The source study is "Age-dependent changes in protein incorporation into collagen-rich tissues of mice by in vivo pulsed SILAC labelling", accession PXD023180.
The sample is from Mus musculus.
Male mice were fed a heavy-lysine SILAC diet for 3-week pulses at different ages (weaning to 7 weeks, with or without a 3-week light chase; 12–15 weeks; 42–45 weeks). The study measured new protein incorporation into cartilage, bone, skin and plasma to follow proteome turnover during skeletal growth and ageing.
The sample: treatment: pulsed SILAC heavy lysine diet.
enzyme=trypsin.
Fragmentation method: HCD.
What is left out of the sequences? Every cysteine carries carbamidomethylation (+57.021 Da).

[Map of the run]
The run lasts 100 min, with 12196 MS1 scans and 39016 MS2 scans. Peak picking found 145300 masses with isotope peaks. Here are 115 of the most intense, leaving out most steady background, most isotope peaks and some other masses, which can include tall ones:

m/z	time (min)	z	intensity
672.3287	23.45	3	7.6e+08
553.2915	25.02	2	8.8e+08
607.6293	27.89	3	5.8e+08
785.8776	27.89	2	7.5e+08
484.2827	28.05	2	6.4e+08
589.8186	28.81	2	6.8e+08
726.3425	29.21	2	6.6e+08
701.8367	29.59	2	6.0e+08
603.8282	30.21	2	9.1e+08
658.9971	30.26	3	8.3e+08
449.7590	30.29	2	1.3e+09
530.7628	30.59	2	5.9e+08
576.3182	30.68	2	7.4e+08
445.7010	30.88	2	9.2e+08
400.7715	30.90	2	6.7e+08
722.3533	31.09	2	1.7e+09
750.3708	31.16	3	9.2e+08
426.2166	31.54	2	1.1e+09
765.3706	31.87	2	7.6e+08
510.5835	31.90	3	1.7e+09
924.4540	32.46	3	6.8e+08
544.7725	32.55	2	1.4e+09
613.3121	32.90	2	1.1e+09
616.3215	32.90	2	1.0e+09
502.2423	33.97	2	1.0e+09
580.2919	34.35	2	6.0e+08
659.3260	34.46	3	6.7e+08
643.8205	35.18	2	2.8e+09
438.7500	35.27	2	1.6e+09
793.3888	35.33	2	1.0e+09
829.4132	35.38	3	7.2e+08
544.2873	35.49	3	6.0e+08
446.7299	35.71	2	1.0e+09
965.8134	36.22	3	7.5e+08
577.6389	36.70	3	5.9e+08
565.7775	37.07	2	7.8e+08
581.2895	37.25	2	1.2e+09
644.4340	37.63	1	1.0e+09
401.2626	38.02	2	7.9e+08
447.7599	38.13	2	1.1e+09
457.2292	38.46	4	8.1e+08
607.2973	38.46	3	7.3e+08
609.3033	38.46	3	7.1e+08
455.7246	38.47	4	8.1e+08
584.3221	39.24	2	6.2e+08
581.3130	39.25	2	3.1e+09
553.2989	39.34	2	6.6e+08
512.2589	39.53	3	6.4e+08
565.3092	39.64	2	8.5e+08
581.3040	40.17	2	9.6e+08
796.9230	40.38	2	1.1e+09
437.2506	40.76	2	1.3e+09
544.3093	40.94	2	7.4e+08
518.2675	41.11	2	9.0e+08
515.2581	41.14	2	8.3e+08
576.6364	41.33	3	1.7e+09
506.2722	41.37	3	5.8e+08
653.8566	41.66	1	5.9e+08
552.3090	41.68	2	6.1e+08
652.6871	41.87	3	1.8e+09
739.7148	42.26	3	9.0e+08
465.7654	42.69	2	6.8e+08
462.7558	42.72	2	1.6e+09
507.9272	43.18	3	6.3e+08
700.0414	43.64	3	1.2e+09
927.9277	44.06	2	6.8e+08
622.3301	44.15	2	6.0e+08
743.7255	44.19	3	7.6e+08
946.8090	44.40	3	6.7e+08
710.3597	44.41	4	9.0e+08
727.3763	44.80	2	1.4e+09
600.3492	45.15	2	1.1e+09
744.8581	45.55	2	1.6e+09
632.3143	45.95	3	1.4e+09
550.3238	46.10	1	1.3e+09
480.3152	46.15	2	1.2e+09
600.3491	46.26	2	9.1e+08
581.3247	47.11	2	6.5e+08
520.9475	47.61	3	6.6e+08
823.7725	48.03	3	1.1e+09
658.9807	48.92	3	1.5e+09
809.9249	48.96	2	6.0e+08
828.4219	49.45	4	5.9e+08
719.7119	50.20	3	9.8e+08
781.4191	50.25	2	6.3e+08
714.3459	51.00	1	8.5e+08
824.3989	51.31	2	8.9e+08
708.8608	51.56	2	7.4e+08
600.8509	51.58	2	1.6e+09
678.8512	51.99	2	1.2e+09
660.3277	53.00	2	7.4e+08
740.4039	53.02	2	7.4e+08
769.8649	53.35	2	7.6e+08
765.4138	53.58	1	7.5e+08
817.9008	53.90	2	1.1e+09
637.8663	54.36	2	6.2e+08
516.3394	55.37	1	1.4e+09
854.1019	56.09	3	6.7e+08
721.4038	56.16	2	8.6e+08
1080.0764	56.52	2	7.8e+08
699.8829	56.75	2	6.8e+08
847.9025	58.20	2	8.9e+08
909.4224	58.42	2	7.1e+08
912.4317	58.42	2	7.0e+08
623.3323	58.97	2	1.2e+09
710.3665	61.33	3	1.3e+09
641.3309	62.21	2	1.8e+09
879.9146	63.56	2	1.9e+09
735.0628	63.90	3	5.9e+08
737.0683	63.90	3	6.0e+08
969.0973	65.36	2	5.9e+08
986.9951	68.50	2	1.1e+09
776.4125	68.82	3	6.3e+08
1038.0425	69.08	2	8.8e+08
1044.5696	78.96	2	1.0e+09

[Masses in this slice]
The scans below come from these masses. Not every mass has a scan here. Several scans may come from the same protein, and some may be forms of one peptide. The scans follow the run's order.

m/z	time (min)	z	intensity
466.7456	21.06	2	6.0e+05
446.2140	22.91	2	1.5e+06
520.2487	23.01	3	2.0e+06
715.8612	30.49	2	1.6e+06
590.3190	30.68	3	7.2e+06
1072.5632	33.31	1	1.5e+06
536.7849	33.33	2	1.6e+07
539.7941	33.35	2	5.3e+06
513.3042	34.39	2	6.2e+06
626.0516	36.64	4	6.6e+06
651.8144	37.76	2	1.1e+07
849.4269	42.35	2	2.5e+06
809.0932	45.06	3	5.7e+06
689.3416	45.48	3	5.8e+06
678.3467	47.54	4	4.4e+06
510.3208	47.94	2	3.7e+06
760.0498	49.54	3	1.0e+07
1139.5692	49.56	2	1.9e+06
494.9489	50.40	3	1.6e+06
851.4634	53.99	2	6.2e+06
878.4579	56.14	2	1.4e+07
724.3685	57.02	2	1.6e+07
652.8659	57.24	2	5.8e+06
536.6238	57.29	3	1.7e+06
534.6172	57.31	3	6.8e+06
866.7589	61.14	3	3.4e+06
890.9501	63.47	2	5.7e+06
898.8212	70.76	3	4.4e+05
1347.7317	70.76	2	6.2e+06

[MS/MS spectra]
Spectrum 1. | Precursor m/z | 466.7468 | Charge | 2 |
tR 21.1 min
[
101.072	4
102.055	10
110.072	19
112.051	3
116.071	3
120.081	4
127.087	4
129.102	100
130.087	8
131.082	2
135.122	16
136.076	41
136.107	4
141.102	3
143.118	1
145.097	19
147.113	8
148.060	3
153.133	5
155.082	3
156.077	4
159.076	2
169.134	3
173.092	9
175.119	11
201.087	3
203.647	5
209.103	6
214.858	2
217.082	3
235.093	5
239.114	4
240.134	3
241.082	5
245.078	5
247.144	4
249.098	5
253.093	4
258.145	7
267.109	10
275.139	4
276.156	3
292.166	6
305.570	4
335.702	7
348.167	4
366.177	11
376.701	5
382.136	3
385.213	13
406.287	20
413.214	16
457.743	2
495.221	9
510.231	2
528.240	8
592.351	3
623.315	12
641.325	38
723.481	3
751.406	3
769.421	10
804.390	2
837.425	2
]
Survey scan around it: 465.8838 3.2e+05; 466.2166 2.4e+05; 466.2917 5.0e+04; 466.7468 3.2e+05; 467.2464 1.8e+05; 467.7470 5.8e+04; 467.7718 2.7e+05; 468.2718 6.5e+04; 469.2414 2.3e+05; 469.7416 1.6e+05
Annotated peaks: 147.11 = y1, 276.16 = y2, 413.21 = y3, 528.24 = y4, 641.33 = y5, 769.42 = y6, 385.21 = y6²⁺, 292.17 = b2, 129.10 = y1-H2O, 130.09 = y1-NH3, 258.15 = y2-H2O, 510.23 = y4-H2O, 623.32 = y5-H2O, 751.41 = y6-H2O, 376.70 = y6-NH3²⁺, 275.14 = b2-NH3, 457.74 = prec-H2O²⁺, 366.18 = internal-LDH, 382.14 = internal-DHE, 495.22 = internal-LDHE, 102.06 = Imm-E, 110.07 = Imm-H, 136.08 = Imm-Y
Call: YKLDHEK
Reliability: 0.99
Other contenders: -
Protein: Nebulin (Neb, A0A571BF58)

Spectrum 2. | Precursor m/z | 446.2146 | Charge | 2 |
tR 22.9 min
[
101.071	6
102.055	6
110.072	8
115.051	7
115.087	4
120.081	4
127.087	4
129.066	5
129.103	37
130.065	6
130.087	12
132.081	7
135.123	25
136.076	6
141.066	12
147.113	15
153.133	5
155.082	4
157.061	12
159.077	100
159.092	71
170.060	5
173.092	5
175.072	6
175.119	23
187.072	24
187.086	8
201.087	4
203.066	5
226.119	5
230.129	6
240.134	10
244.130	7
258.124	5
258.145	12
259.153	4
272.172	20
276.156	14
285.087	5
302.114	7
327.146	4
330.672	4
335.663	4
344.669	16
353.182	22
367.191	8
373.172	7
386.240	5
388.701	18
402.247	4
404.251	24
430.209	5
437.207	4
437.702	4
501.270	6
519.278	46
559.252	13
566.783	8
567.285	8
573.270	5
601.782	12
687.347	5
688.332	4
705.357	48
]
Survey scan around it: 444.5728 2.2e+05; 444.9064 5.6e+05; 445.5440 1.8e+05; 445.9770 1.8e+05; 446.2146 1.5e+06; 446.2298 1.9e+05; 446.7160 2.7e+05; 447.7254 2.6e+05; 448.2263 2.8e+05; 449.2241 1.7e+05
Annotated peaks: 147.11 = y1, 276.16 = y2, 404.25 = y3, 519.28 = y4, 705.36 = y5, 353.18 = y5²⁺, 388.70 = y6²⁺, 187.07 = b2, 129.10 = y1-H2O, 130.09 = y1-NH3, 258.15 = y2-H2O, 386.24 = y3-H2O, 501.27 = y4-H2O, 687.35 = y5-H2O, 688.33 = y5-NH3, 344.67 = y5-NH3²⁺, 159.08 = a2, 437.21 = prec-H2O²⁺, 437.70 = prec-NH3²⁺, 230.13 = internal-AW-CO, 244.13 = internal-DK, 258.12 = internal-AW, 302.11 = internal-WD, 373.17 = internal-DKE, 430.21 = internal-WDK, 559.25 = internal-WDKE, 102.06 = Imm-E, 159.09 = Imm-W
Call: DAWDKEK
Reliability: 0.99
Other contenders: -
Protein: Nebulin (Neb, A0A571BF58)

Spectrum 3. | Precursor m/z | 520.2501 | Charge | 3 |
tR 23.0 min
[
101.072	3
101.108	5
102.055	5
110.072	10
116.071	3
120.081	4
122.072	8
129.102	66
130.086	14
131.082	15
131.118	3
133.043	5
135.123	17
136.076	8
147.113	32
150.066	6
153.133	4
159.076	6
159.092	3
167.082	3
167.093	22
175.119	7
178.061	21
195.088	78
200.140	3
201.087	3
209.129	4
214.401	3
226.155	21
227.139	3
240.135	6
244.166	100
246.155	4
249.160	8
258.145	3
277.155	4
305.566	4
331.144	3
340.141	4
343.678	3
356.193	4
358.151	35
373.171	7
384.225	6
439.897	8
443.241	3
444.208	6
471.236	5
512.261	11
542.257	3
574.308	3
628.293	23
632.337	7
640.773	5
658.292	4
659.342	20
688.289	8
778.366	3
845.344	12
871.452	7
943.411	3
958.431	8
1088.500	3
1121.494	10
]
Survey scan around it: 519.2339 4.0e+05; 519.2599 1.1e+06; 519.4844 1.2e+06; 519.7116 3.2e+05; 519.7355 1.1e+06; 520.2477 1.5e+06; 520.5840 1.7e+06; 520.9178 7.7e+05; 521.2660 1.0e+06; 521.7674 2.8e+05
Annotated peaks: 147.11 = y1, 244.17 = y2, 871.45 = y8, 1088.50 = y10, 195.09 = b2, 358.15 = b3, 471.24 = b4, 688.29 = b6, 943.41 = b9, 658.29 = b12²⁺, 129.10 = y1-H2O, 130.09 = y1-NH3, 226.16 = y2-H2O, 227.14 = y2-NH3, 340.14 = b3-H2O, 167.09 = a2, 443.24 = a4, 131.08 = internal-SA-CO, 159.08 = internal-SA, 200.14 = internal-AK, 240.14 = internal-KE-H2O, 249.16 = internal-YI-CO, 258.15 = internal-KE, 277.16 = internal-YI, 331.14 = internal-IGC, 373.17 = internal-KED, 384.23 = internal-PSAK, 444.21 = internal-AKED, 628.29 = internal-PSAKED, 101.11 = Imm-K, 102.06 = Imm-E, 110.07 = Imm-H, 133.04 = Imm-C(cam), 136.08 = Imm-Y
Call: GHYIGCPSAKEDPK
Reliability: 0.99
Other contenders: -
Protein: Nebulin (Neb, A0A571BF58)

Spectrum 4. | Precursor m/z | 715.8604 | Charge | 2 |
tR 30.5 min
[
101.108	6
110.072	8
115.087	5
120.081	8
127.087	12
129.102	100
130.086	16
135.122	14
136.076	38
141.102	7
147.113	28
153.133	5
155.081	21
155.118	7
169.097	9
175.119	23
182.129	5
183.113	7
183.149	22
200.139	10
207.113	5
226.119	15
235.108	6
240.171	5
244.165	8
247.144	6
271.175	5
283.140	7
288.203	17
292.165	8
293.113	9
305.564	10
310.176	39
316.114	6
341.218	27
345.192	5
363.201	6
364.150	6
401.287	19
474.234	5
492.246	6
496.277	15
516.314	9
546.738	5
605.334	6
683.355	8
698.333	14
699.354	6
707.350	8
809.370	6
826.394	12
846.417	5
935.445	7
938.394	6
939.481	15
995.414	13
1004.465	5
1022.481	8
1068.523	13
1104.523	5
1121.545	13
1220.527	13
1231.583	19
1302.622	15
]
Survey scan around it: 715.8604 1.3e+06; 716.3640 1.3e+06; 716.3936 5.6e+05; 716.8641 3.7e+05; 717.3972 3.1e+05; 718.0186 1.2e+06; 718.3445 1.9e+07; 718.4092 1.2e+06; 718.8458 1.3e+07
Annotated peaks: 147.11 = y1, 310.18 = y2, 496.28 = y4, 698.33 = y6, 826.39 = y7, 939.48 = y8, 1068.52 = y9, 1231.58 = y10, 1302.62 = y11, 200.14 = b2, 363.20 = b3, 492.25 = b4, 605.33 = b5, 935.45 = b8, 1022.48 = b9, 1121.55 = b10, 129.10 = y1-H2O, 130.09 = y1-NH3, 292.17 = y2-H2O, 809.37 = y7-NH3, 182.13 = b2-H2O, 183.11 = b2-NH3, 345.19 = b3-H2O, 474.23 = b4-H2O, 1004.47 = b9-H2O, 1104.52 = b10-NH3, 101.11 = a1, 707.35 = prec-NH3²⁺, 207.11 = internal-AY-CO, 235.11 = internal-AY, 293.11 = internal-YE, 364.15 = internal-AYE, 136.08 = Imm-Y
Call: KAYELQSDSVYK
Reliability: 0.99
Other contenders: -
Protein: Nebulin (Neb, A0A571BF58)

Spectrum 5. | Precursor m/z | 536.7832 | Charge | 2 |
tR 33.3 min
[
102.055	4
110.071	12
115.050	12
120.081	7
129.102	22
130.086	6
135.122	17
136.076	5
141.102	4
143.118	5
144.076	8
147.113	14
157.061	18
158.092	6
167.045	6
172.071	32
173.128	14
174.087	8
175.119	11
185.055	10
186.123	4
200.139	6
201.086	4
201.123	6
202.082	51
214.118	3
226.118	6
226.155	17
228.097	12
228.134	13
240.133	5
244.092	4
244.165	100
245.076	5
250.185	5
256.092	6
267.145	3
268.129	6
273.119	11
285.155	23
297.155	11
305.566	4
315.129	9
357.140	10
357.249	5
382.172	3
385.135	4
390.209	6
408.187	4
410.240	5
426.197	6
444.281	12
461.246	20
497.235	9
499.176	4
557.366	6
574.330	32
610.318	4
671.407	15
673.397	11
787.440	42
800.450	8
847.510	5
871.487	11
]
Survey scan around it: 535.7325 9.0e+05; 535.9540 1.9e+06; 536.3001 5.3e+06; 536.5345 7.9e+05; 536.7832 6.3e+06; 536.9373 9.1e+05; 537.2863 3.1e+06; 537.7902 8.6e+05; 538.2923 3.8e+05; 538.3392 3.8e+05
Annotated peaks: 147.11 = y1, 244.17 = y2, 357.25 = y3, 444.28 = y4, 557.37 = y5, 671.41 = y6, 800.45 = y7, 871.49 = y8, 202.08 = b2, 273.12 = b3, 129.10 = y1-H2O, 130.09 = y1-NH3, 226.16 = y2-H2O, 185.06 = b2-NH3, 256.09 = b3-NH3, 385.14 = b4-NH3, 499.18 = b5-NH3, 174.09 = a2, 315.13 = internal-NAE, 102.06 = Imm-E
Call: SNAENISIPK
Reliability: 0.99
Other contenders: -
Protein: Nebulin (Neb, A0A571BF58)

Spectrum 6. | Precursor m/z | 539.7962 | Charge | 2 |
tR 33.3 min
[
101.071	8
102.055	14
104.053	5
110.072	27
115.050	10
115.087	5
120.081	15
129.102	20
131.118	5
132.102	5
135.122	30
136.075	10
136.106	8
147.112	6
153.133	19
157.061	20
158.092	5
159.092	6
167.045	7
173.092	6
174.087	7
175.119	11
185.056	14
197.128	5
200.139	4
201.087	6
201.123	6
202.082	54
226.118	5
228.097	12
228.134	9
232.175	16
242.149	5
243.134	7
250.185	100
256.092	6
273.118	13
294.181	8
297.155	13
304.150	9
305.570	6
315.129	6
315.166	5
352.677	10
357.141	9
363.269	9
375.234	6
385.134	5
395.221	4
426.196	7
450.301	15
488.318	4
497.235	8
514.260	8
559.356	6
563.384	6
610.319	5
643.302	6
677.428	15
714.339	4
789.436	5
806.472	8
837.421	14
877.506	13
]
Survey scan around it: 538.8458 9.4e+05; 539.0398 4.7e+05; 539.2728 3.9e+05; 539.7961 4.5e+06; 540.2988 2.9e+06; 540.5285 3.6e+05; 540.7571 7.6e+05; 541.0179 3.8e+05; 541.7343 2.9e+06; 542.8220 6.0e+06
Relative to scan 5, this peptide measures about 6.03 Da heavier. Shared peaks include scan 5's b2 and b3. Shifted by that mass: scan 5's y1 to 153.13, y2 to 250.19, y3 to 363.27, y4 to 450.30, y5 to 563.38.
Annotated peaks: 153.13 = y1, 250.19 = y2, 363.27 = y3, 450.30 = y4, 563.38 = y5, 677.43 = y6, 806.47 = y7, 877.51 = y8, 202.08 = b2, 273.12 = b3, 135.12 = y1-H2O, 136.11 = y1-NH3, 232.18 = y2-H2O, 789.44 = y7-NH3, 395.22 = y7-NH3²⁺, 185.06 = b2-NH3, 256.09 = b3-NH3, 385.13 = b4-NH3, 174.09 = a2, 173.09 = internal-AE-CO, 200.14 = internal-NI-CO, 201.09 = internal-AE, 201.12 = internal-IS, 228.13 = internal-NI, 297.16 = internal-NIS-H2O, 315.13 = internal-NAE, 315.17 = internal-NIS, 102.06 = Imm-E
Call: SNAENISIPK(+6.02)
Reliability: 0.99
Other contenders: -
Protein: Nebulin (Neb, A0A571BF58)

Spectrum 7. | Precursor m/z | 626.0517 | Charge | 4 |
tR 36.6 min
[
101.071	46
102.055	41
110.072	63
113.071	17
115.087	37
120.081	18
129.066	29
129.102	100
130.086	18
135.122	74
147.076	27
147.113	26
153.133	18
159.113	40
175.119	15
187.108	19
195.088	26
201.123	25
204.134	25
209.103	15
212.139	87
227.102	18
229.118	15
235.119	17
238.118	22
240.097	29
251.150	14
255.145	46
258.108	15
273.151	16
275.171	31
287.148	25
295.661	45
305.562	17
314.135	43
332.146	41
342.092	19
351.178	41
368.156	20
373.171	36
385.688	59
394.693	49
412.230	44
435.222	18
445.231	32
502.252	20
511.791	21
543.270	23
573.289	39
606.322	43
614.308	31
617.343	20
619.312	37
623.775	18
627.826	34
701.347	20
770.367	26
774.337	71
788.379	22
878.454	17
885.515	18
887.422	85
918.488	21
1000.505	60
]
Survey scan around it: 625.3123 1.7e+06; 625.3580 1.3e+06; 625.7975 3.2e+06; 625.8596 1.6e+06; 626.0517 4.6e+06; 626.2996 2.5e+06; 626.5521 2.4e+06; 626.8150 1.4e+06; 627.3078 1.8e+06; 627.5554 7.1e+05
Annotated peaks: 147.11 = y1, 204.13 = y2, 275.17 = y3, 412.23 = y4, 543.27 = y5, 614.31 = y6, 774.34 = y7, 887.42 = y8, 1000.51 = y9, 195.09 = b2, 332.15 = b3, 445.23 = b4, 502.25 = b5, 573.29 = b6, 287.15 = b6²⁺, 701.35 = b7, 351.18 = b7²⁺, 788.38 = b8, 394.69 = b8²⁺, 623.78 = b12²⁺, 129.10 = y1-H2O, 130.09 = y1-NH3, 187.11 = y2-NH3, 314.14 = b3-H2O, 770.37 = b8-H2O, 385.69 = b8-H2O²⁺, 435.22 = b9-H2O²⁺, 129.07 = internal-GA, 201.12 = internal-VE-CO, 209.10 = internal-HA, 229.12 = internal-VE, 251.15 = internal-HI, 101.07 = Imm-Q, 102.06 = Imm-E, 110.07 = Imm-H
Call: GHHIGAQSVEDDPRILCAMHAGK picked at isotope +2
Reliability: 0.90
Other contenders: -
Protein: Nebulin (Neb, A0A571BF58)

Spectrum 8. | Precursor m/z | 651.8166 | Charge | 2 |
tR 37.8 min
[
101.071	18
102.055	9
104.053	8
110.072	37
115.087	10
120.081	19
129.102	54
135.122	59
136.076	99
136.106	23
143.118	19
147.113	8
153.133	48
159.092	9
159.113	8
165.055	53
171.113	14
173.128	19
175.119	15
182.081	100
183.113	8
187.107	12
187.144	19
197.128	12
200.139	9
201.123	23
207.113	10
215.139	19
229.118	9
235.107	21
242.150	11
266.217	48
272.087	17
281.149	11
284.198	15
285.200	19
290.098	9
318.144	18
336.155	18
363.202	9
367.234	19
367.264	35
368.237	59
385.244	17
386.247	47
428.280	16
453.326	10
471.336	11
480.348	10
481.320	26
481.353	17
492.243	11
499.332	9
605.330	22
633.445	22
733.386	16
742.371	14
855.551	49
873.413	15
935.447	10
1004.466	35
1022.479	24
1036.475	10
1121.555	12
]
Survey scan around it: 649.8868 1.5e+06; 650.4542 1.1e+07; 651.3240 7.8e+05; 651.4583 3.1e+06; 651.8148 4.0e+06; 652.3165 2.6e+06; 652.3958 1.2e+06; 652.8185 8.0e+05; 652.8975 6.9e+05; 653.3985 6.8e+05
Compared with scan 4, this peptide measures about 128.09 Da lighter. The peaks in common include scan 4's b2, b3, b4, b5, b8, b9 and b10.
Annotated peaks: 182.08 = y1, 281.15 = y2, 200.14 = b2, 363.20 = b3, 492.24 = b4, 605.33 = b5, 733.39 = b6, 935.45 = b8, 1022.48 = b9, 1121.56 = b10, 183.11 = b2-NH3, 1004.47 = b9-H2O, 272.09 = internal-SDS-H2O, 290.10 = internal-SDS, 101.07 = Imm-Q, 102.06 = Imm-E, 136.08 = Imm-Y
Call: KAYELQSDSVY
Reliability: 0.99
Other contenders: -
Protein: Nebulin (Neb, A0A571BF58)

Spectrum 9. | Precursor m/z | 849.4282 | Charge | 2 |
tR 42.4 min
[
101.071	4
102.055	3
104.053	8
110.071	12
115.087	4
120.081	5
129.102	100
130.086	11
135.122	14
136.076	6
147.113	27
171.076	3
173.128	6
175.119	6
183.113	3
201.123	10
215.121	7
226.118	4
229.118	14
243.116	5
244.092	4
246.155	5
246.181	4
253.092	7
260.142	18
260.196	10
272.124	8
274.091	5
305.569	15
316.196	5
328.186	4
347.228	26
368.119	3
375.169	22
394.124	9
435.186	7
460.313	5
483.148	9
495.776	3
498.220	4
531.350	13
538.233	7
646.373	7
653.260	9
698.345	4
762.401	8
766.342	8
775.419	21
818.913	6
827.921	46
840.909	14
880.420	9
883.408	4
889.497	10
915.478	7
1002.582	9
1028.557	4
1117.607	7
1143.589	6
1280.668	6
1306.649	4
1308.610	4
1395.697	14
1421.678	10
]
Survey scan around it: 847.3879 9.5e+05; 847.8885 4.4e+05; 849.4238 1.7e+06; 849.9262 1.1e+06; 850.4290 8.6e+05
Annotated peaks: 147.11 = y1, 260.20 = y2, 347.23 = y3, 460.31 = y4, 531.35 = y5, 646.37 = y6, 775.42 = y7, 260.14 = b2, 375.17 = b3, 538.23 = b4, 653.26 = b5, 766.34 = b6, 129.10 = y1-H2O, 130.09 = y1-NH3, 915.48 = y8-NH3, 1028.56 = y9-NH3, 1143.59 = y10-NH3, 1306.65 = y11-NH3, 1421.68 = y12-NH3, 243.12 = b2-NH3, 840.91 = prec-NH3²⁺, 394.12 = internal-DYD, 102.06 = Imm-E, 104.05 = Imm-M, 136.08 = Imm-Y
Call: MKDYDLR(+0.98)EDAISIK
Reliability: 0.90
Other contenders: -
Protein: Nebulin (Neb, A0A571BF58)

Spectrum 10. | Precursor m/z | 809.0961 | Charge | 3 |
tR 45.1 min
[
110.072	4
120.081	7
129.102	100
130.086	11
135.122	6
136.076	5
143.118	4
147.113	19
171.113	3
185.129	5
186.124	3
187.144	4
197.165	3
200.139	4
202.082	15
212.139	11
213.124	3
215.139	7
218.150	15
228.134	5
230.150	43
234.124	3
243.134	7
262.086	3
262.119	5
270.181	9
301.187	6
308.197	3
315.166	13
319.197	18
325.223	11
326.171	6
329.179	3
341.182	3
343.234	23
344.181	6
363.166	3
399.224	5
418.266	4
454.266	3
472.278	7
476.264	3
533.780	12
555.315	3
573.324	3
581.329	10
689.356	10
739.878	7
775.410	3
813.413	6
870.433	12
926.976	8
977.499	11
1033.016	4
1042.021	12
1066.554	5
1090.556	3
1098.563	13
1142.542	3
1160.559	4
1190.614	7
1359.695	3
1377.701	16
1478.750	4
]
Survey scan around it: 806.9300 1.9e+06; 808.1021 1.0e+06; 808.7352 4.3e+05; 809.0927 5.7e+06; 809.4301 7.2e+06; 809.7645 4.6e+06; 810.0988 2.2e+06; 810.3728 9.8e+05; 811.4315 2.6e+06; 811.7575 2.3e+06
Annotated peaks: 147.11 = y1, 218.15 = y2, 319.20 = y3, 418.27 = y4, 581.33 = y5, 476.26 = y8²⁺, 1066.55 = y9, 533.78 = y9²⁺, 1377.70 = y12, 689.36 = y12²⁺, 1478.75 = y13, 739.88 = y13²⁺, 813.41 = y14²⁺, 870.43 = y15²⁺, 926.98 = y16²⁺, 977.50 = y17²⁺, 1042.02 = y18²⁺, 1098.56 = y19²⁺, 775.41 = y20³⁺, 230.15 = b2, 343.23 = b3, 472.28 = b4, 573.32 = b5, 129.10 = y1-H2O, 130.09 = y1-NH3, 200.14 = y2-H2O, 301.19 = y3-H2O, 1033.02 = y18-H2O²⁺, 212.14 = b2-H2O, 213.12 = b2-NH3, 325.22 = b3-H2O, 454.27 = b4-H2O, 555.32 = b5-H2O, 187.14 = internal-TL-CO, 215.14 = internal-TL, 228.13 = internal-LN, 234.12 = internal-NF-CO, 243.13 = internal-IE, 262.12 = internal-NF, 326.17 = internal-IET-H2O, 329.18 = internal-TLN, 344.18 = internal-IET, 363.17 = internal-NFT, 120.08 = Imm-F, 136.08 = Imm-Y
Call: TKIETLNFTPVDDRVDYVTAK
Reliability: 0.90
Other contenders: -
Protein: Nebulin (Neb, A0A571BF58)

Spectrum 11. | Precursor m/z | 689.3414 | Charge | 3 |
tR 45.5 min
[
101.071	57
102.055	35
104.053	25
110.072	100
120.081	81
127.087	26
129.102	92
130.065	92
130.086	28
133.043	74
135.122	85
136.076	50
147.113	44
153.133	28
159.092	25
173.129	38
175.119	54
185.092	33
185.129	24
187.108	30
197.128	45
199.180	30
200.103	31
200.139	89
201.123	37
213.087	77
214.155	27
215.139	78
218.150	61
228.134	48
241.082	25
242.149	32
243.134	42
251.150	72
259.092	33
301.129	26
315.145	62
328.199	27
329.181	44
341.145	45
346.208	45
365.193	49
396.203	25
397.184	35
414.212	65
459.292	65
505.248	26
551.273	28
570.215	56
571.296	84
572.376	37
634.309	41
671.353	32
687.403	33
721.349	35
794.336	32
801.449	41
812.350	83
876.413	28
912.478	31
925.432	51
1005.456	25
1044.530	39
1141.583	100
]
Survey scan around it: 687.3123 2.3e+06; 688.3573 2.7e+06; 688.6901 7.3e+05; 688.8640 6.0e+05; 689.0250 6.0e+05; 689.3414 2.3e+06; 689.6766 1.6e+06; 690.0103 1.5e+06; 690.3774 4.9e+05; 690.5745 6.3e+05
Annotated peaks: 147.11 = y1, 218.15 = y2, 346.21 = y3, 459.29 = y4, 572.38 = y5, 687.40 = y6, 801.45 = y7, 1044.53 = y9, 1141.58 = y10, 571.30 = y10²⁺, 251.15 = b2, 365.19 = b3, 551.27 = b4, 812.35 = b6, 925.43 = b7, 129.10 = y1-H2O, 130.09 = y1-NH3, 200.14 = y2-H2O, 201.12 = y2-NH3, 328.20 = y3-H2O, 329.18 = y3-NH3, 912.48 = y8-NH3, 634.31 = b5-H2O, 794.34 = b6-H2O, 1005.46 = b8-NH3, 341.15 = internal-PDQ, 570.22 = internal-PDQND, 101.07 = Imm-Q, 110.07 = Imm-H, 133.04 = Imm-C(cam), 159.09 = Imm-W
Call: LHNWTCLPDQNDIIQAK
Reliability: 0.99
Other contenders: -
Protein: Nebulin (Neb, A0A571BF58)

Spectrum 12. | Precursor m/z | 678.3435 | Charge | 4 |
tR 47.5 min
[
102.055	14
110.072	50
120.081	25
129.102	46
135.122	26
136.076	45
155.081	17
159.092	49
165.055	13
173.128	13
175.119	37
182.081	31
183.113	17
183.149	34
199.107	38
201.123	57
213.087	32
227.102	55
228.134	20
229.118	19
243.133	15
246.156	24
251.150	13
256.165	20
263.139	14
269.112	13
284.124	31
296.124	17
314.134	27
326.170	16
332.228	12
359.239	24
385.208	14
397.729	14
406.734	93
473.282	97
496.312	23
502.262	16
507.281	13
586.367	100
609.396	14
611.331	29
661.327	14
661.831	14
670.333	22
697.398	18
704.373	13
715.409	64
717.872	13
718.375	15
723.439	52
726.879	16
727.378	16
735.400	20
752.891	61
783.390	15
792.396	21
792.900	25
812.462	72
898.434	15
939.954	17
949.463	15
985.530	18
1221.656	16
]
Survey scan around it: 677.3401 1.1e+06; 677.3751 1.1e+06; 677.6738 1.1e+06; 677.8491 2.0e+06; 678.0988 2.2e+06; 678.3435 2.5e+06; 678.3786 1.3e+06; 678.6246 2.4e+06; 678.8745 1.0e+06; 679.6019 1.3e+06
Annotated peaks: 175.12 = y1, 246.16 = y2, 359.24 = y3, 473.28 = y4, 586.37 = y5, 715.41 = y6, 812.46 = y7, 406.73 = y7²⁺, 229.12 = b2, 670.33 = b11²⁺, 726.88 = b12²⁺, 792.40 = b13²⁺, 898.43 = b15²⁺, 697.40 = y6-H2O, 397.73 = y7-H2O²⁺, 661.33 = b11-H2O²⁺, 717.87 = b12-H2O²⁺, 783.39 = b13-H2O²⁺, 939.95 = b16-H2O²⁺, 102.06 = a1, 201.12 = a2, 199.11 = internal-TP, 213.09 = internal-PD, 227.10 = internal-PE, 228.13 = internal-IN, 243.13 = internal-EI, 251.15 = internal-IH, 296.12 = internal-PDT-H2O, 314.13 = internal-PDT, 110.07 = Imm-H, 159.09 = Imm-W, 661.83 = b11-H2O²⁺ 13C, 718.38 = b12-H2O²⁺ 13C, 727.38 = b12²⁺ 13C, 792.90 = b13²⁺ 13C
Call: EVWDKDKTSIHIMPDTPEINLAR picked at isotope +2
Reliability: 0.90
Other contenders: -
Protein: Nebulin (Neb, A0A571BF58)

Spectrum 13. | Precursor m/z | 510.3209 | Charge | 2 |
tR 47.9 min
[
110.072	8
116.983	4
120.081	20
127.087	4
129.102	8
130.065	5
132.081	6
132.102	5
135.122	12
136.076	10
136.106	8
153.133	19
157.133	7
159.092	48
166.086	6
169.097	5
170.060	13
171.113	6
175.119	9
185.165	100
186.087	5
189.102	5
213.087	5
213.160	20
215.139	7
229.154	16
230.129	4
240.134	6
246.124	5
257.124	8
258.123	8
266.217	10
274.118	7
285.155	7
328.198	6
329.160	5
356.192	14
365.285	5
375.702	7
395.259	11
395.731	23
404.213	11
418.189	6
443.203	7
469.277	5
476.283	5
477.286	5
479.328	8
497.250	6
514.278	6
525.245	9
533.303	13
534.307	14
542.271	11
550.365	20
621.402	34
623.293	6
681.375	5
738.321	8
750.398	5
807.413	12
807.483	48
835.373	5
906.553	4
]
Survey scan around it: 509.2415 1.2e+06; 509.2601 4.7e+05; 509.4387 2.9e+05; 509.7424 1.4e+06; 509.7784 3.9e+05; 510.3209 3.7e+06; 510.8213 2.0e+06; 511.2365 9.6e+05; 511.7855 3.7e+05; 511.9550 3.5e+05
Annotated peaks: 153.13 = y1, 266.22 = y2, 365.29 = y3, 479.33 = y4, 550.37 = y5, 621.40 = y6, 807.48 = y7, 906.55 = y8, 213.16 = b2, 135.12 = y1-H2O, 136.11 = y1-NH3, 395.73 = y7-NH3²⁺, 185.17 = a2, 186.09 = internal-AN, 230.13 = internal-WA-CO, 257.12 = internal-AAN, 258.12 = internal-WA, 285.16 = internal-ANV, 329.16 = internal-WAA, 356.19 = internal-AANV, 443.20 = internal-WAAN, 159.09 = Imm-W
Call: LVWAANVLK(+6.02)
Reliability: 0.99
Other contenders: -
Protein: Nebulin (Neb, A0A571BF58)

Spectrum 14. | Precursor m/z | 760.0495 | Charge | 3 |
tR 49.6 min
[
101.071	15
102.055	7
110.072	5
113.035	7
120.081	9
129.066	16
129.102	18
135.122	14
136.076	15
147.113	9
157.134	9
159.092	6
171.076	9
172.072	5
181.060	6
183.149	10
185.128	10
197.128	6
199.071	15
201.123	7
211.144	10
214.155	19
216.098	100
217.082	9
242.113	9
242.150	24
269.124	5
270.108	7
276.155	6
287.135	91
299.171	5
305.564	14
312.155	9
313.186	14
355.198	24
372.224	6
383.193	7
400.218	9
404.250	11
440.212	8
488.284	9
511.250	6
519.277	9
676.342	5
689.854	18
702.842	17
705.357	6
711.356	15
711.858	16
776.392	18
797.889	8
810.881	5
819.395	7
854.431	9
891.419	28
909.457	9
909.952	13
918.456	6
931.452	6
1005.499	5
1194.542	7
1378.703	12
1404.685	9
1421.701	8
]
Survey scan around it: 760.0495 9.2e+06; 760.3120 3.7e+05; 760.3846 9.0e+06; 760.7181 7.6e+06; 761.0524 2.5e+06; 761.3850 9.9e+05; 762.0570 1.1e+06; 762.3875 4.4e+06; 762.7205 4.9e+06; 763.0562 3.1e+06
Relative to scan 2, this peptide measures about 1386.71 Da heavier. Shared peaks include that scan's y1, y2, y3, y4 and y5.
Annotated peaks: 147.11 = y1, 276.16 = y2, 404.25 = y3, 519.28 = y4, 705.36 = y5, 776.39 = y6, 891.42 = y7, 1421.70 = y11, 711.36 = y11²⁺, 819.40 = y13²⁺, 216.10 = b2, 287.14 = b3, 400.22 = b4, 129.10 = y1-H2O, 1194.54 = y9-NH3, 1404.69 = y11-NH3, 702.84 = y11-NH3²⁺, 810.88 = y13-NH3²⁺, 931.45 = y15-NH3²⁺, 199.07 = b2-NH3, 269.12 = b3-H2O, 270.11 = b3-NH3, 383.19 = b4-NH3, 511.25 = b5-NH3, 372.22 = a4, 157.13 = internal-AL-CO, 183.15 = internal-PL-CO, 185.13 = internal-AL, 201.12 = internal-IS, 211.14 = internal-PL, 214.16 = internal-LQ-CO, 217.08 = internal-SE, 242.15 = internal-LQ, 299.17 = internal-NAL, 313.19 = internal-ALQ, 101.07 = Imm-Q, 102.06 = Imm-E, 136.08 = Imm-Y, 159.09 = Imm-W, 711.86 = y11²⁺ 13C
Call: TNALQISEPLYR(+0.98)DAWDKEK
Reliability: 0.90
Other contenders: -
Protein: Nebulin (Neb, A0A571BF58)

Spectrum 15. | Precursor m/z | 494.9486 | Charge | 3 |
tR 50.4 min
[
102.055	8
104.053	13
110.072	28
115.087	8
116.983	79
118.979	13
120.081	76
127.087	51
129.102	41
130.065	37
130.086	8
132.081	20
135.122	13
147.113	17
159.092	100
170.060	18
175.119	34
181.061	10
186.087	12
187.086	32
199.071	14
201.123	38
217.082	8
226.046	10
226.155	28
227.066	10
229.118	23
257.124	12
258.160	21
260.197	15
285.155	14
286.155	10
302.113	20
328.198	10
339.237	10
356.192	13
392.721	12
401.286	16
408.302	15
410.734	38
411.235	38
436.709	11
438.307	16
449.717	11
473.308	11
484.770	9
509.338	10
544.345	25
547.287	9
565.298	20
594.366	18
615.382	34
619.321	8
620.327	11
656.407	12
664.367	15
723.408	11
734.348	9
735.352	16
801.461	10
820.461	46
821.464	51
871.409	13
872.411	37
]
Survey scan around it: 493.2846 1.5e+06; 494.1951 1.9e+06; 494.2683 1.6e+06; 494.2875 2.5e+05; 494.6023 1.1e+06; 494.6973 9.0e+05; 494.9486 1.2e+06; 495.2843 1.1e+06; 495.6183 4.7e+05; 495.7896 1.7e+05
Annotated peaks: 147.11 = y1, 260.20 = y2, 473.31 = y4, 544.35 = y5, 615.38 = y6, 801.46 = y7, 129.10 = y1-H2O, 130.09 = y1-NH3, 392.72 = y7-NH3²⁺, 227.07 = b2-H2O, 565.30 = b5-H2O, 664.37 = b6-H2O, 102.06 = a1, 217.08 = a2, 257.12 = internal-AAN, 285.16 = internal-ANV, 339.24 = internal-PKL, 356.19 = internal-AANV, 438.31 = internal-PKLV, 159.09 = Imm-W
Call: EDPKLVWAANVLK
Reliability: 0.99
Other contenders: -
Protein: Nebulin (Neb, A0A571BF58)

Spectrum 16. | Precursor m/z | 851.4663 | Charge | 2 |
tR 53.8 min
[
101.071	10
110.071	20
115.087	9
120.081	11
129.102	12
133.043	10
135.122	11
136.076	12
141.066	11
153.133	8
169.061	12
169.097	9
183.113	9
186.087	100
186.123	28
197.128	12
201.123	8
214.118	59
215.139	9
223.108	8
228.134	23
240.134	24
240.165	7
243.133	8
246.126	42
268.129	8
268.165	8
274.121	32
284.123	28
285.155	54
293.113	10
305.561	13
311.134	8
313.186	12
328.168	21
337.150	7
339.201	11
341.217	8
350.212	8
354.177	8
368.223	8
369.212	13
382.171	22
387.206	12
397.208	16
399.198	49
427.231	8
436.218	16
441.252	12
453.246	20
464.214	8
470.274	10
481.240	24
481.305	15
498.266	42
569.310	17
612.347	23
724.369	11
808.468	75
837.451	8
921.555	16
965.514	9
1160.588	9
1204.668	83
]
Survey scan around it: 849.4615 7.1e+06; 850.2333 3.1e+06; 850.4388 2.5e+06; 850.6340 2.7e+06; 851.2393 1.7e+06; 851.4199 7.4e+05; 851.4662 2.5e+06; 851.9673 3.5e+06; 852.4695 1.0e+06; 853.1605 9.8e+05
Annotated peaks: 153.13 = y1, 240.17 = y2, 368.22 = y3, 481.31 = y4, 612.35 = y5, 808.47 = y7, 921.56 = y8, 1204.67 = y11, 186.09 = b2, 285.16 = b3, 399.20 = b4, 498.27 = b5, 135.12 = y1-H2O, 350.21 = y3-H2O, 169.06 = b2-NH3, 268.13 = b3-NH3, 382.17 = b4-NH3, 481.24 = b5-NH3, 470.27 = a5, 169.10 = internal-PA, 186.12 = internal-NV-CO, 197.13 = internal-VP, 214.12 = internal-NV, 268.17 = internal-VPA, 284.12 = internal-PAD, 313.19 = internal-VNV, 328.17 = internal-PVM, 397.21 = internal-PADI, 427.23 = internal-NVNV, 441.25 = internal-IPVM, 569.31 = internal-PVMLQ, 101.07 = Imm-Q
Call: ANVNVPADIPVMLQSK(+6.02)
Reliability: 0.99
Other contenders: -
Protein: Nebulin (Neb, A0A571BF58)

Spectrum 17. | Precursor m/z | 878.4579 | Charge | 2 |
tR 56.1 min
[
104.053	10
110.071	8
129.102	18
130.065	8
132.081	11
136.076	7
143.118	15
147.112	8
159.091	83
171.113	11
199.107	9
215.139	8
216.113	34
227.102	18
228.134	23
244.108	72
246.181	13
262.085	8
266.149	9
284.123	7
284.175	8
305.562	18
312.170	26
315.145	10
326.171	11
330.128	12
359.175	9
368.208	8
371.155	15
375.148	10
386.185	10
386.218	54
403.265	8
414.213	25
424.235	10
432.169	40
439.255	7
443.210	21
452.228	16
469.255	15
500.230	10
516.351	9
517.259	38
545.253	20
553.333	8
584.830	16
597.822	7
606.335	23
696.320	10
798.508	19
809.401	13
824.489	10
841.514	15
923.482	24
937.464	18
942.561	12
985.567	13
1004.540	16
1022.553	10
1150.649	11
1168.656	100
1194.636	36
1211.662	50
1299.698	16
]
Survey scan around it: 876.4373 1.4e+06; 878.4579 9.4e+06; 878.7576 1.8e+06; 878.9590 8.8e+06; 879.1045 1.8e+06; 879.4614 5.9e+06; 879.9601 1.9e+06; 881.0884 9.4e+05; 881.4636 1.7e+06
Annotated peaks: 147.11 = y1, 246.18 = y2, 403.27 = y3, 516.35 = y4, 841.51 = y7, 985.57 = y9, 1211.66 = y11, 606.34 = y11²⁺, 171.11 = b2, 228.13 = b3, 414.21 = b4, 545.25 = b5, 129.10 = y1-H2O, 824.49 = y7-NH3, 1194.64 = y11-NH3, 597.82 = y11-NH3²⁺, 143.12 = a2, 386.22 = a4, 517.26 = a5, 284.12 = internal-PEG, 326.17 = internal-PEV, 371.16 = internal-PEGS, 375.15 = internal-GWM, 439.26 = internal-PEVL, 104.05 = Imm-M, 159.09 = Imm-W
Call: GIGWMPEGSPEVLR(+0.98)VK
Reliability: 0.90
Other contenders: -
Protein: Nebulin (Neb, A0A571BF58)

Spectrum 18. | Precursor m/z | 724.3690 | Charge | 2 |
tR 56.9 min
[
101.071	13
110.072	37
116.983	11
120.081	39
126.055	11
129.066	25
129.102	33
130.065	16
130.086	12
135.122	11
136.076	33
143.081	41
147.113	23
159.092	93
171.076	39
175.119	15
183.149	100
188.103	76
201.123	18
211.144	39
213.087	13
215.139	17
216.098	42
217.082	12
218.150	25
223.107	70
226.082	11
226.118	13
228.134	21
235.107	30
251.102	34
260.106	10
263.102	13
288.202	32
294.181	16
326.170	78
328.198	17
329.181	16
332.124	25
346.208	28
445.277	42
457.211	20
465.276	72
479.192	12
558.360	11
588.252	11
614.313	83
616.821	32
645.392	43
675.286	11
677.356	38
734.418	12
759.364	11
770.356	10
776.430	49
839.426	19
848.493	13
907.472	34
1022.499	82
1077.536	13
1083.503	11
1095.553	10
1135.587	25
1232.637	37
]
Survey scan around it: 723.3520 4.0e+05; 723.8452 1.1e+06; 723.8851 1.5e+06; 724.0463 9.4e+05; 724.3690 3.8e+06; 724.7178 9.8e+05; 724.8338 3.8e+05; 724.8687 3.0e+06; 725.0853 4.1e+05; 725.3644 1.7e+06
Annotated peaks: 147.11 = y1, 218.15 = y2, 346.21 = y3, 445.28 = y4, 558.36 = y5, 645.39 = y6, 776.43 = y7, 907.47 = y8, 1022.50 = y9, 1135.59 = y10, 1232.64 = y11, 616.82 = y11²⁺, 216.10 = b2, 129.10 = y1-H2O, 130.09 = y1-NH3, 201.12 = y2-NH3, 328.20 = y3-H2O, 329.18 = y3-NH3, 188.10 = a2, 326.17 = internal-PLD, 457.21 = internal-PLDM, 588.25 = internal-PLDMM, 675.29 = internal-PLDMMS, 101.07 = Imm-Q
Call: NTPLDMMSIVQAK
Reliability: 0.99
Other contenders: -
Protein: Nebulin (Neb, A0A571BF58)

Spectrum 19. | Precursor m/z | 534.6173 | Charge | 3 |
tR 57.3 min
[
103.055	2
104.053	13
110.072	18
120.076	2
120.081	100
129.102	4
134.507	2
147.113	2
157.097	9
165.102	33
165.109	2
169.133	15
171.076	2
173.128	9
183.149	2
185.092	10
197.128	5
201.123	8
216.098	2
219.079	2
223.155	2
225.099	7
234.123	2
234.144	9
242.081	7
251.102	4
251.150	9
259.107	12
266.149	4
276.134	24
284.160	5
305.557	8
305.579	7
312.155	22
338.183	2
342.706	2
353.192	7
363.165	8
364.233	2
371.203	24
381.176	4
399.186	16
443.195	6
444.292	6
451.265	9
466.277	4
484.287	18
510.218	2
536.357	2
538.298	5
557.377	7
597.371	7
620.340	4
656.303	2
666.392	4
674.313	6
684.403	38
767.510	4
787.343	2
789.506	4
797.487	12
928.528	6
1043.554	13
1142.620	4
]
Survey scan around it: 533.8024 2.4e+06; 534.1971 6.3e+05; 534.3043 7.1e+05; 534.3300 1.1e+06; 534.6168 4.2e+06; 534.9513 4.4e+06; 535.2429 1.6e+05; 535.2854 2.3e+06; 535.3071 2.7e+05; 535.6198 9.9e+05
Annotated peaks: 147.11 = y1, 234.14 = y2, 371.20 = y3, 484.29 = y4, 597.37 = y5, 684.40 = y6, 342.71 = y6²⁺, 797.49 = y7, 928.53 = y8, 1043.55 = y9, 1142.62 = y10, 620.34 = y11²⁺, 276.13 = b2, 363.17 = b3, 674.31 = b6, 129.10 = y1-H2O, 353.19 = y3-H2O, 466.28 = y4-H2O, 666.39 = y6-H2O, 259.11 = b2-NH3, 443.20 = b4-NH3, 656.30 = b6-H2O, 787.34 = b7-H2O, 157.10 = internal-SP-CO, 169.13 = internal-PV-CO, 173.13 = internal-LS-CO, 185.09 = internal-SP, 197.13 = internal-PV, 201.12 = internal-LS, 216.10 = internal-QS, 223.16 = internal-LH-CO, 225.10 = internal-HS, 251.15 = internal-LH, 266.15 = internal-SPV-H2O, 284.16 = internal-SPV, 312.16 = internal-PVD, 338.18 = internal-LHS, 364.23 = internal-ILH, 399.19 = internal-SPVD, 451.27 = internal-SILH, 104.05 = Imm-M, 110.07 = Imm-H, 120.08 = Imm-F
Call: FQSPVDMLSILHSK
Reliability: 0.99
Other contenders: -
Protein: Nebulin (Neb, A0A571BF58)

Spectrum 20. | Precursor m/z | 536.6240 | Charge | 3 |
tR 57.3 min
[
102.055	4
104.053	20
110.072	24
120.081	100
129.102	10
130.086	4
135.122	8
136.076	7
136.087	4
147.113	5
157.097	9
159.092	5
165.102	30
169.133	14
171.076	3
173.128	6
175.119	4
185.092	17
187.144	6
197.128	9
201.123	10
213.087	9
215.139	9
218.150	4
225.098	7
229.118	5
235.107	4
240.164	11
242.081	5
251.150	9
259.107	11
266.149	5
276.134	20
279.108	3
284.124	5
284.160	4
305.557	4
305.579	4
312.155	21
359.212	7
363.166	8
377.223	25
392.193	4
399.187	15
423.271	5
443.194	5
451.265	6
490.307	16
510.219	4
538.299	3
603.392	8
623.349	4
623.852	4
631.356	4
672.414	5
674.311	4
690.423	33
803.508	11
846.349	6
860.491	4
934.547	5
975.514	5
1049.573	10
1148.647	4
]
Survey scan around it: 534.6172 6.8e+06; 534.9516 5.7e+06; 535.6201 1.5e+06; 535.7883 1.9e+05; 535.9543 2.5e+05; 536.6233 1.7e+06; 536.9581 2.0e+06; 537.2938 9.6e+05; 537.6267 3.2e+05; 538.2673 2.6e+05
Against scan 19, the neutral mass is about 6.02 Da heavier. The peaks in common include that scan's b2, b3 and b6. Moved by the same mass: that scan's y2 to 240.16, y3 to 377.22, y4 to 490.31, y5 to 603.39, y6 to 690.42.
Annotated peaks: 240.16 = y2, 377.22 = y3, 490.31 = y4, 603.39 = y5, 690.42 = y6, 803.51 = y7, 934.55 = y8, 1049.57 = y9, 1148.65 = y10, 623.35 = y11²⁺, 276.13 = b2, 363.17 = b3, 674.31 = b6, 135.12 = y1-H2O, 359.21 = y3-H2O, 672.41 = y6-H2O, 259.11 = b2-NH3, 443.19 = b4-NH3, 157.10 = internal-SP-CO, 169.13 = internal-PV-CO, 173.13 = internal-LS-CO, 185.09 = internal-SP, 197.13 = internal-PV, 201.12 = internal-LS, 225.10 = internal-HS, 251.15 = internal-LH, 266.15 = internal-SPV-H2O, 284.16 = internal-SPV, 312.16 = internal-PVD, 399.19 = internal-SPVD, 451.27 = internal-SILH, 104.05 = Imm-M, 110.07 = Imm-H, 120.08 = Imm-F, 623.85 = y11²⁺ 13C
Call: FQSPVDMLSILHSK(+6.02)
Reliability: 0.99
Other contenders: -
Protein: Nebulin (Neb, A0A571BF58)

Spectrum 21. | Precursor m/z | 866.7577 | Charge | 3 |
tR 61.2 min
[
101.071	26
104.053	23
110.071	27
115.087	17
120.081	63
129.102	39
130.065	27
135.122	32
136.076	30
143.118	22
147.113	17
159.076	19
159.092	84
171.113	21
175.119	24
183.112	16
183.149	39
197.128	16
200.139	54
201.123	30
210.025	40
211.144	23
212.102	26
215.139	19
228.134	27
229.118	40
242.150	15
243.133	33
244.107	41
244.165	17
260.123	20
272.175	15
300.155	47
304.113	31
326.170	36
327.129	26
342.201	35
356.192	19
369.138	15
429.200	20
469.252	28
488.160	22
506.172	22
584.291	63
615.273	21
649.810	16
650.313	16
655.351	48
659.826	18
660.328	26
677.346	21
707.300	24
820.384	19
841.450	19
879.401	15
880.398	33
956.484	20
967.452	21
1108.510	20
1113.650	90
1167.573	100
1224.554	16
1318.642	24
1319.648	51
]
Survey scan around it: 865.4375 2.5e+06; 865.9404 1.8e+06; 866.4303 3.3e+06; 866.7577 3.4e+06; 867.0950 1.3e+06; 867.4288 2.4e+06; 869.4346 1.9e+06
Annotated peaks: 147.11 = y1, 469.25 = y4, 655.35 = y6, 841.45 = y8, 956.48 = y9, 1167.57 = y11, 584.29 = y11²⁺, 649.81 = y12²⁺, 300.16 = b3, 429.20 = b4, 615.27 = b5, 129.10 = y1-H2O, 200.14 = y2-H2O, 201.12 = y2-NH3, 159.08 = a2, 228.13 = internal-GIG, 327.13 = internal-PND, 104.05 = Imm-M, 110.07 = Imm-H, 159.09 = Imm-W, 650.31 = y12²⁺ 13C
Call: ADLEWLRGIGWMPNDSVSVNHAK picked at isotope +3
Reliability: 0.90
Other contenders: -
Protein: Nebulin (Neb, A0A571BF58)

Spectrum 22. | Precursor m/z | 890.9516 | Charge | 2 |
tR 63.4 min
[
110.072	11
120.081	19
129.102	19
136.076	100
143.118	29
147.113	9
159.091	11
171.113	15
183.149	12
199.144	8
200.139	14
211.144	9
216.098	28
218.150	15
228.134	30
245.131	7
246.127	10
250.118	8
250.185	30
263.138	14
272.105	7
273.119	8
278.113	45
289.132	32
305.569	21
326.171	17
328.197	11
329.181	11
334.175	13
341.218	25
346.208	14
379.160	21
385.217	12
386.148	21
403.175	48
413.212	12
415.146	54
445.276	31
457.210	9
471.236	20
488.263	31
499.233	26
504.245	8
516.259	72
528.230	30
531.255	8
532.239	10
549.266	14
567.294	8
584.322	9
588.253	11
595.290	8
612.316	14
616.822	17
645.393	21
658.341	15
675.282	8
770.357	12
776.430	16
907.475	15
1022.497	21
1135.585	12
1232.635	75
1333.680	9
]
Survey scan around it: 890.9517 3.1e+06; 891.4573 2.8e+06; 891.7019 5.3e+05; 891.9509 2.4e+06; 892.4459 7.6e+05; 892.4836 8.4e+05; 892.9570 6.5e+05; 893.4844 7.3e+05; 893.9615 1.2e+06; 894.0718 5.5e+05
Relative to scan 18, the neutral mass is about 333.17 Da heavier. Shared peaks include that scan's y4, y6, y7, y8, y9, y10, y11 and y11²⁺. Shifted by that mass: scan 18's b2 to 549.27 (b5 here).
Annotated peaks: 147.11 = y1, 218.15 = y2, 346.21 = y3, 445.28 = y4, 645.39 = y6, 776.43 = y7, 907.48 = y8, 1022.50 = y9, 1135.59 = y10, 1232.64 = y11, 616.82 = y11²⁺, 1333.68 = y12, 171.11 = b2, 334.18 = b3, 549.27 = b5, 129.10 = y1-H2O, 200.14 = y2-H2O, 328.20 = y3-H2O, 329.18 = y3-NH3, 658.34 = y12-H2O²⁺, 531.26 = b5-H2O, 532.24 = b5-NH3, 143.12 = a2, 326.17 = internal-PLD, 341.22 = internal-IVQ, 379.16 = internal-YNT, 457.21 = internal-PLDM, 588.25 = internal-PLDMM, 675.28 = internal-PLDMMS, 136.08 = Imm-Y
Call: GIYNTPLDMMSIVQAK
Reliability: 0.99
Other contenders: -
Protein: Nebulin (Neb, A0A571BF58)

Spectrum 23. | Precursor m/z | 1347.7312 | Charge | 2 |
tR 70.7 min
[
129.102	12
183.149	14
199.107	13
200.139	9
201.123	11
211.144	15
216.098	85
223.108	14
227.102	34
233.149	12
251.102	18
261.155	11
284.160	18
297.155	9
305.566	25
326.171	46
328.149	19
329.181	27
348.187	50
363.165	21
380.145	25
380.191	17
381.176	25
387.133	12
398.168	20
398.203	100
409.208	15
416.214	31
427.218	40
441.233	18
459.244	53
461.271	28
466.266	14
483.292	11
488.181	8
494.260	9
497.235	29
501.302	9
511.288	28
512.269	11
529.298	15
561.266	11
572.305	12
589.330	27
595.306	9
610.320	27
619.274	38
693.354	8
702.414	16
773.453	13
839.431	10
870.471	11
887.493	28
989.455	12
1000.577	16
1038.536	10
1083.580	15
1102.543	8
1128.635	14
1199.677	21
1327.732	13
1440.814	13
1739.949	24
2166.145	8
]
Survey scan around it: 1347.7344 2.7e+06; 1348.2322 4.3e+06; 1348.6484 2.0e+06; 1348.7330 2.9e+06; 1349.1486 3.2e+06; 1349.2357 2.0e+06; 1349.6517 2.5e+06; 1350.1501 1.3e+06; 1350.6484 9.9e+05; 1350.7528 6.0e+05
Annotated peaks: 261.16 = y2, 348.19 = y3, 461.27 = y4, 589.33 = y5, 702.41 = y6, 773.45 = y7, 887.49 = y8, 1000.58 = y9, 1128.64 = y10, 1199.68 = y11, 1327.73 = y12, 1440.81 = y13, 1739.95 = y16, 870.47 = y16²⁺, 2166.15 = y20, 1083.58 = y20²⁺, 216.10 = b2, 329.18 = b3, 416.21 = b4, 529.30 = b5, 129.10 = y1-H2O, 572.31 = y5-NH3, 398.20 = b4-H2O, 511.29 = b5-H2O, 512.27 = b5-NH3, 501.30 = a5, 183.15 = internal-LP-CO, 199.11 = internal-TP, 201.12 = internal-IS, 211.14 = internal-LP, 326.17 = internal-PLD, 427.22 = internal-PLDT, 595.31 = internal-PLDTPA
Call: TNISLPLDTPAMLQAQINALQISNK
Reliability: 0.99
Other contenders: -
Protein: Nebulin (Neb, A0A571BF58)

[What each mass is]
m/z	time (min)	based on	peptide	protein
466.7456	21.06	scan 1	YKLDHEK	Neb
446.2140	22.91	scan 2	DAWDKEK	Neb
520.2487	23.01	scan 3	GHYIGCPSAKEDPK	Neb
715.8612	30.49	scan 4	KAYELQSDSVYK	Neb
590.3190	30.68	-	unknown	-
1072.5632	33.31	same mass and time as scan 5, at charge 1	SNAENISIPK	Neb
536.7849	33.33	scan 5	SNAENISIPK	Neb
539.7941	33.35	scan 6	SNAENISIPK(+6.02)	Neb
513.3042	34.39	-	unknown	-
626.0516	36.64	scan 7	GHHIGAQSVEDDPRILCAMHAGK picked at isotope +2	Neb
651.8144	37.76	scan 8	KAYELQSDSVY	Neb
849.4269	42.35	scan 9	MKDYDLR(+0.98)EDAISIK	Neb
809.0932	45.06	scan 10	TKIETLNFTPVDDRVDYVTAK	Neb
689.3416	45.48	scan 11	LHNWTCLPDQNDIIQAK	Neb
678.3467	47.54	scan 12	EVWDKDKTSIHIMPDTPEINLAR picked at isotope +2	Neb
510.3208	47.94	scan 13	LVWAANVLK(+6.02)	Neb
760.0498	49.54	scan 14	TNALQISEPLYR(+0.98)DAWDKEK	Neb
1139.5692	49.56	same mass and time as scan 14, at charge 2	TNALQISEPLYR(+0.98)DAWDKEK	Neb
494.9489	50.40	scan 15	EDPKLVWAANVLK	Neb
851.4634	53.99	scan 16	ANVNVPADIPVMLQSK(+6.02)	Neb
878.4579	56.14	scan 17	GIGWMPEGSPEVLR(+0.98)VK	Neb
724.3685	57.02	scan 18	NTPLDMMSIVQAK	Neb
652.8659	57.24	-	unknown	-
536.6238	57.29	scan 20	FQSPVDMLSILHSK(+6.02)	Neb
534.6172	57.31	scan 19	FQSPVDMLSILHSK	Neb
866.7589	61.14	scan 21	ADLEWLRGIGWMPNDSVSVNHAK picked at isotope +3	Neb
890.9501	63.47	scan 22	GIYNTPLDMMSIVQAK	Neb
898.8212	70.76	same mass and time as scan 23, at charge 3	TNISLPLDTPAMLQAQINALQISNK	Neb
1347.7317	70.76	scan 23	TNISLPLDTPAMLQAQINALQISNK	Neb

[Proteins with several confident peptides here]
- Scans 1, 2, 3, 4, 5, 6, 7, 8, 9, 10, 11, 12, 13, 14, 15, 16, 17, 18, 19, 20, 21, 22 and 23: 21 peptides of Nebulin (Neb, A0A571BF58). These scans cover residues 3977-3990, 4013-4035, 4081-4109, 4185-4209, 4294-4309, 4409-4443, 4499-4521, 4603-4618, 4652-4661, 4664-4686, 4732-4738, 4781-4794, 4838-4860 and 4873-4893 of its 7523 residues.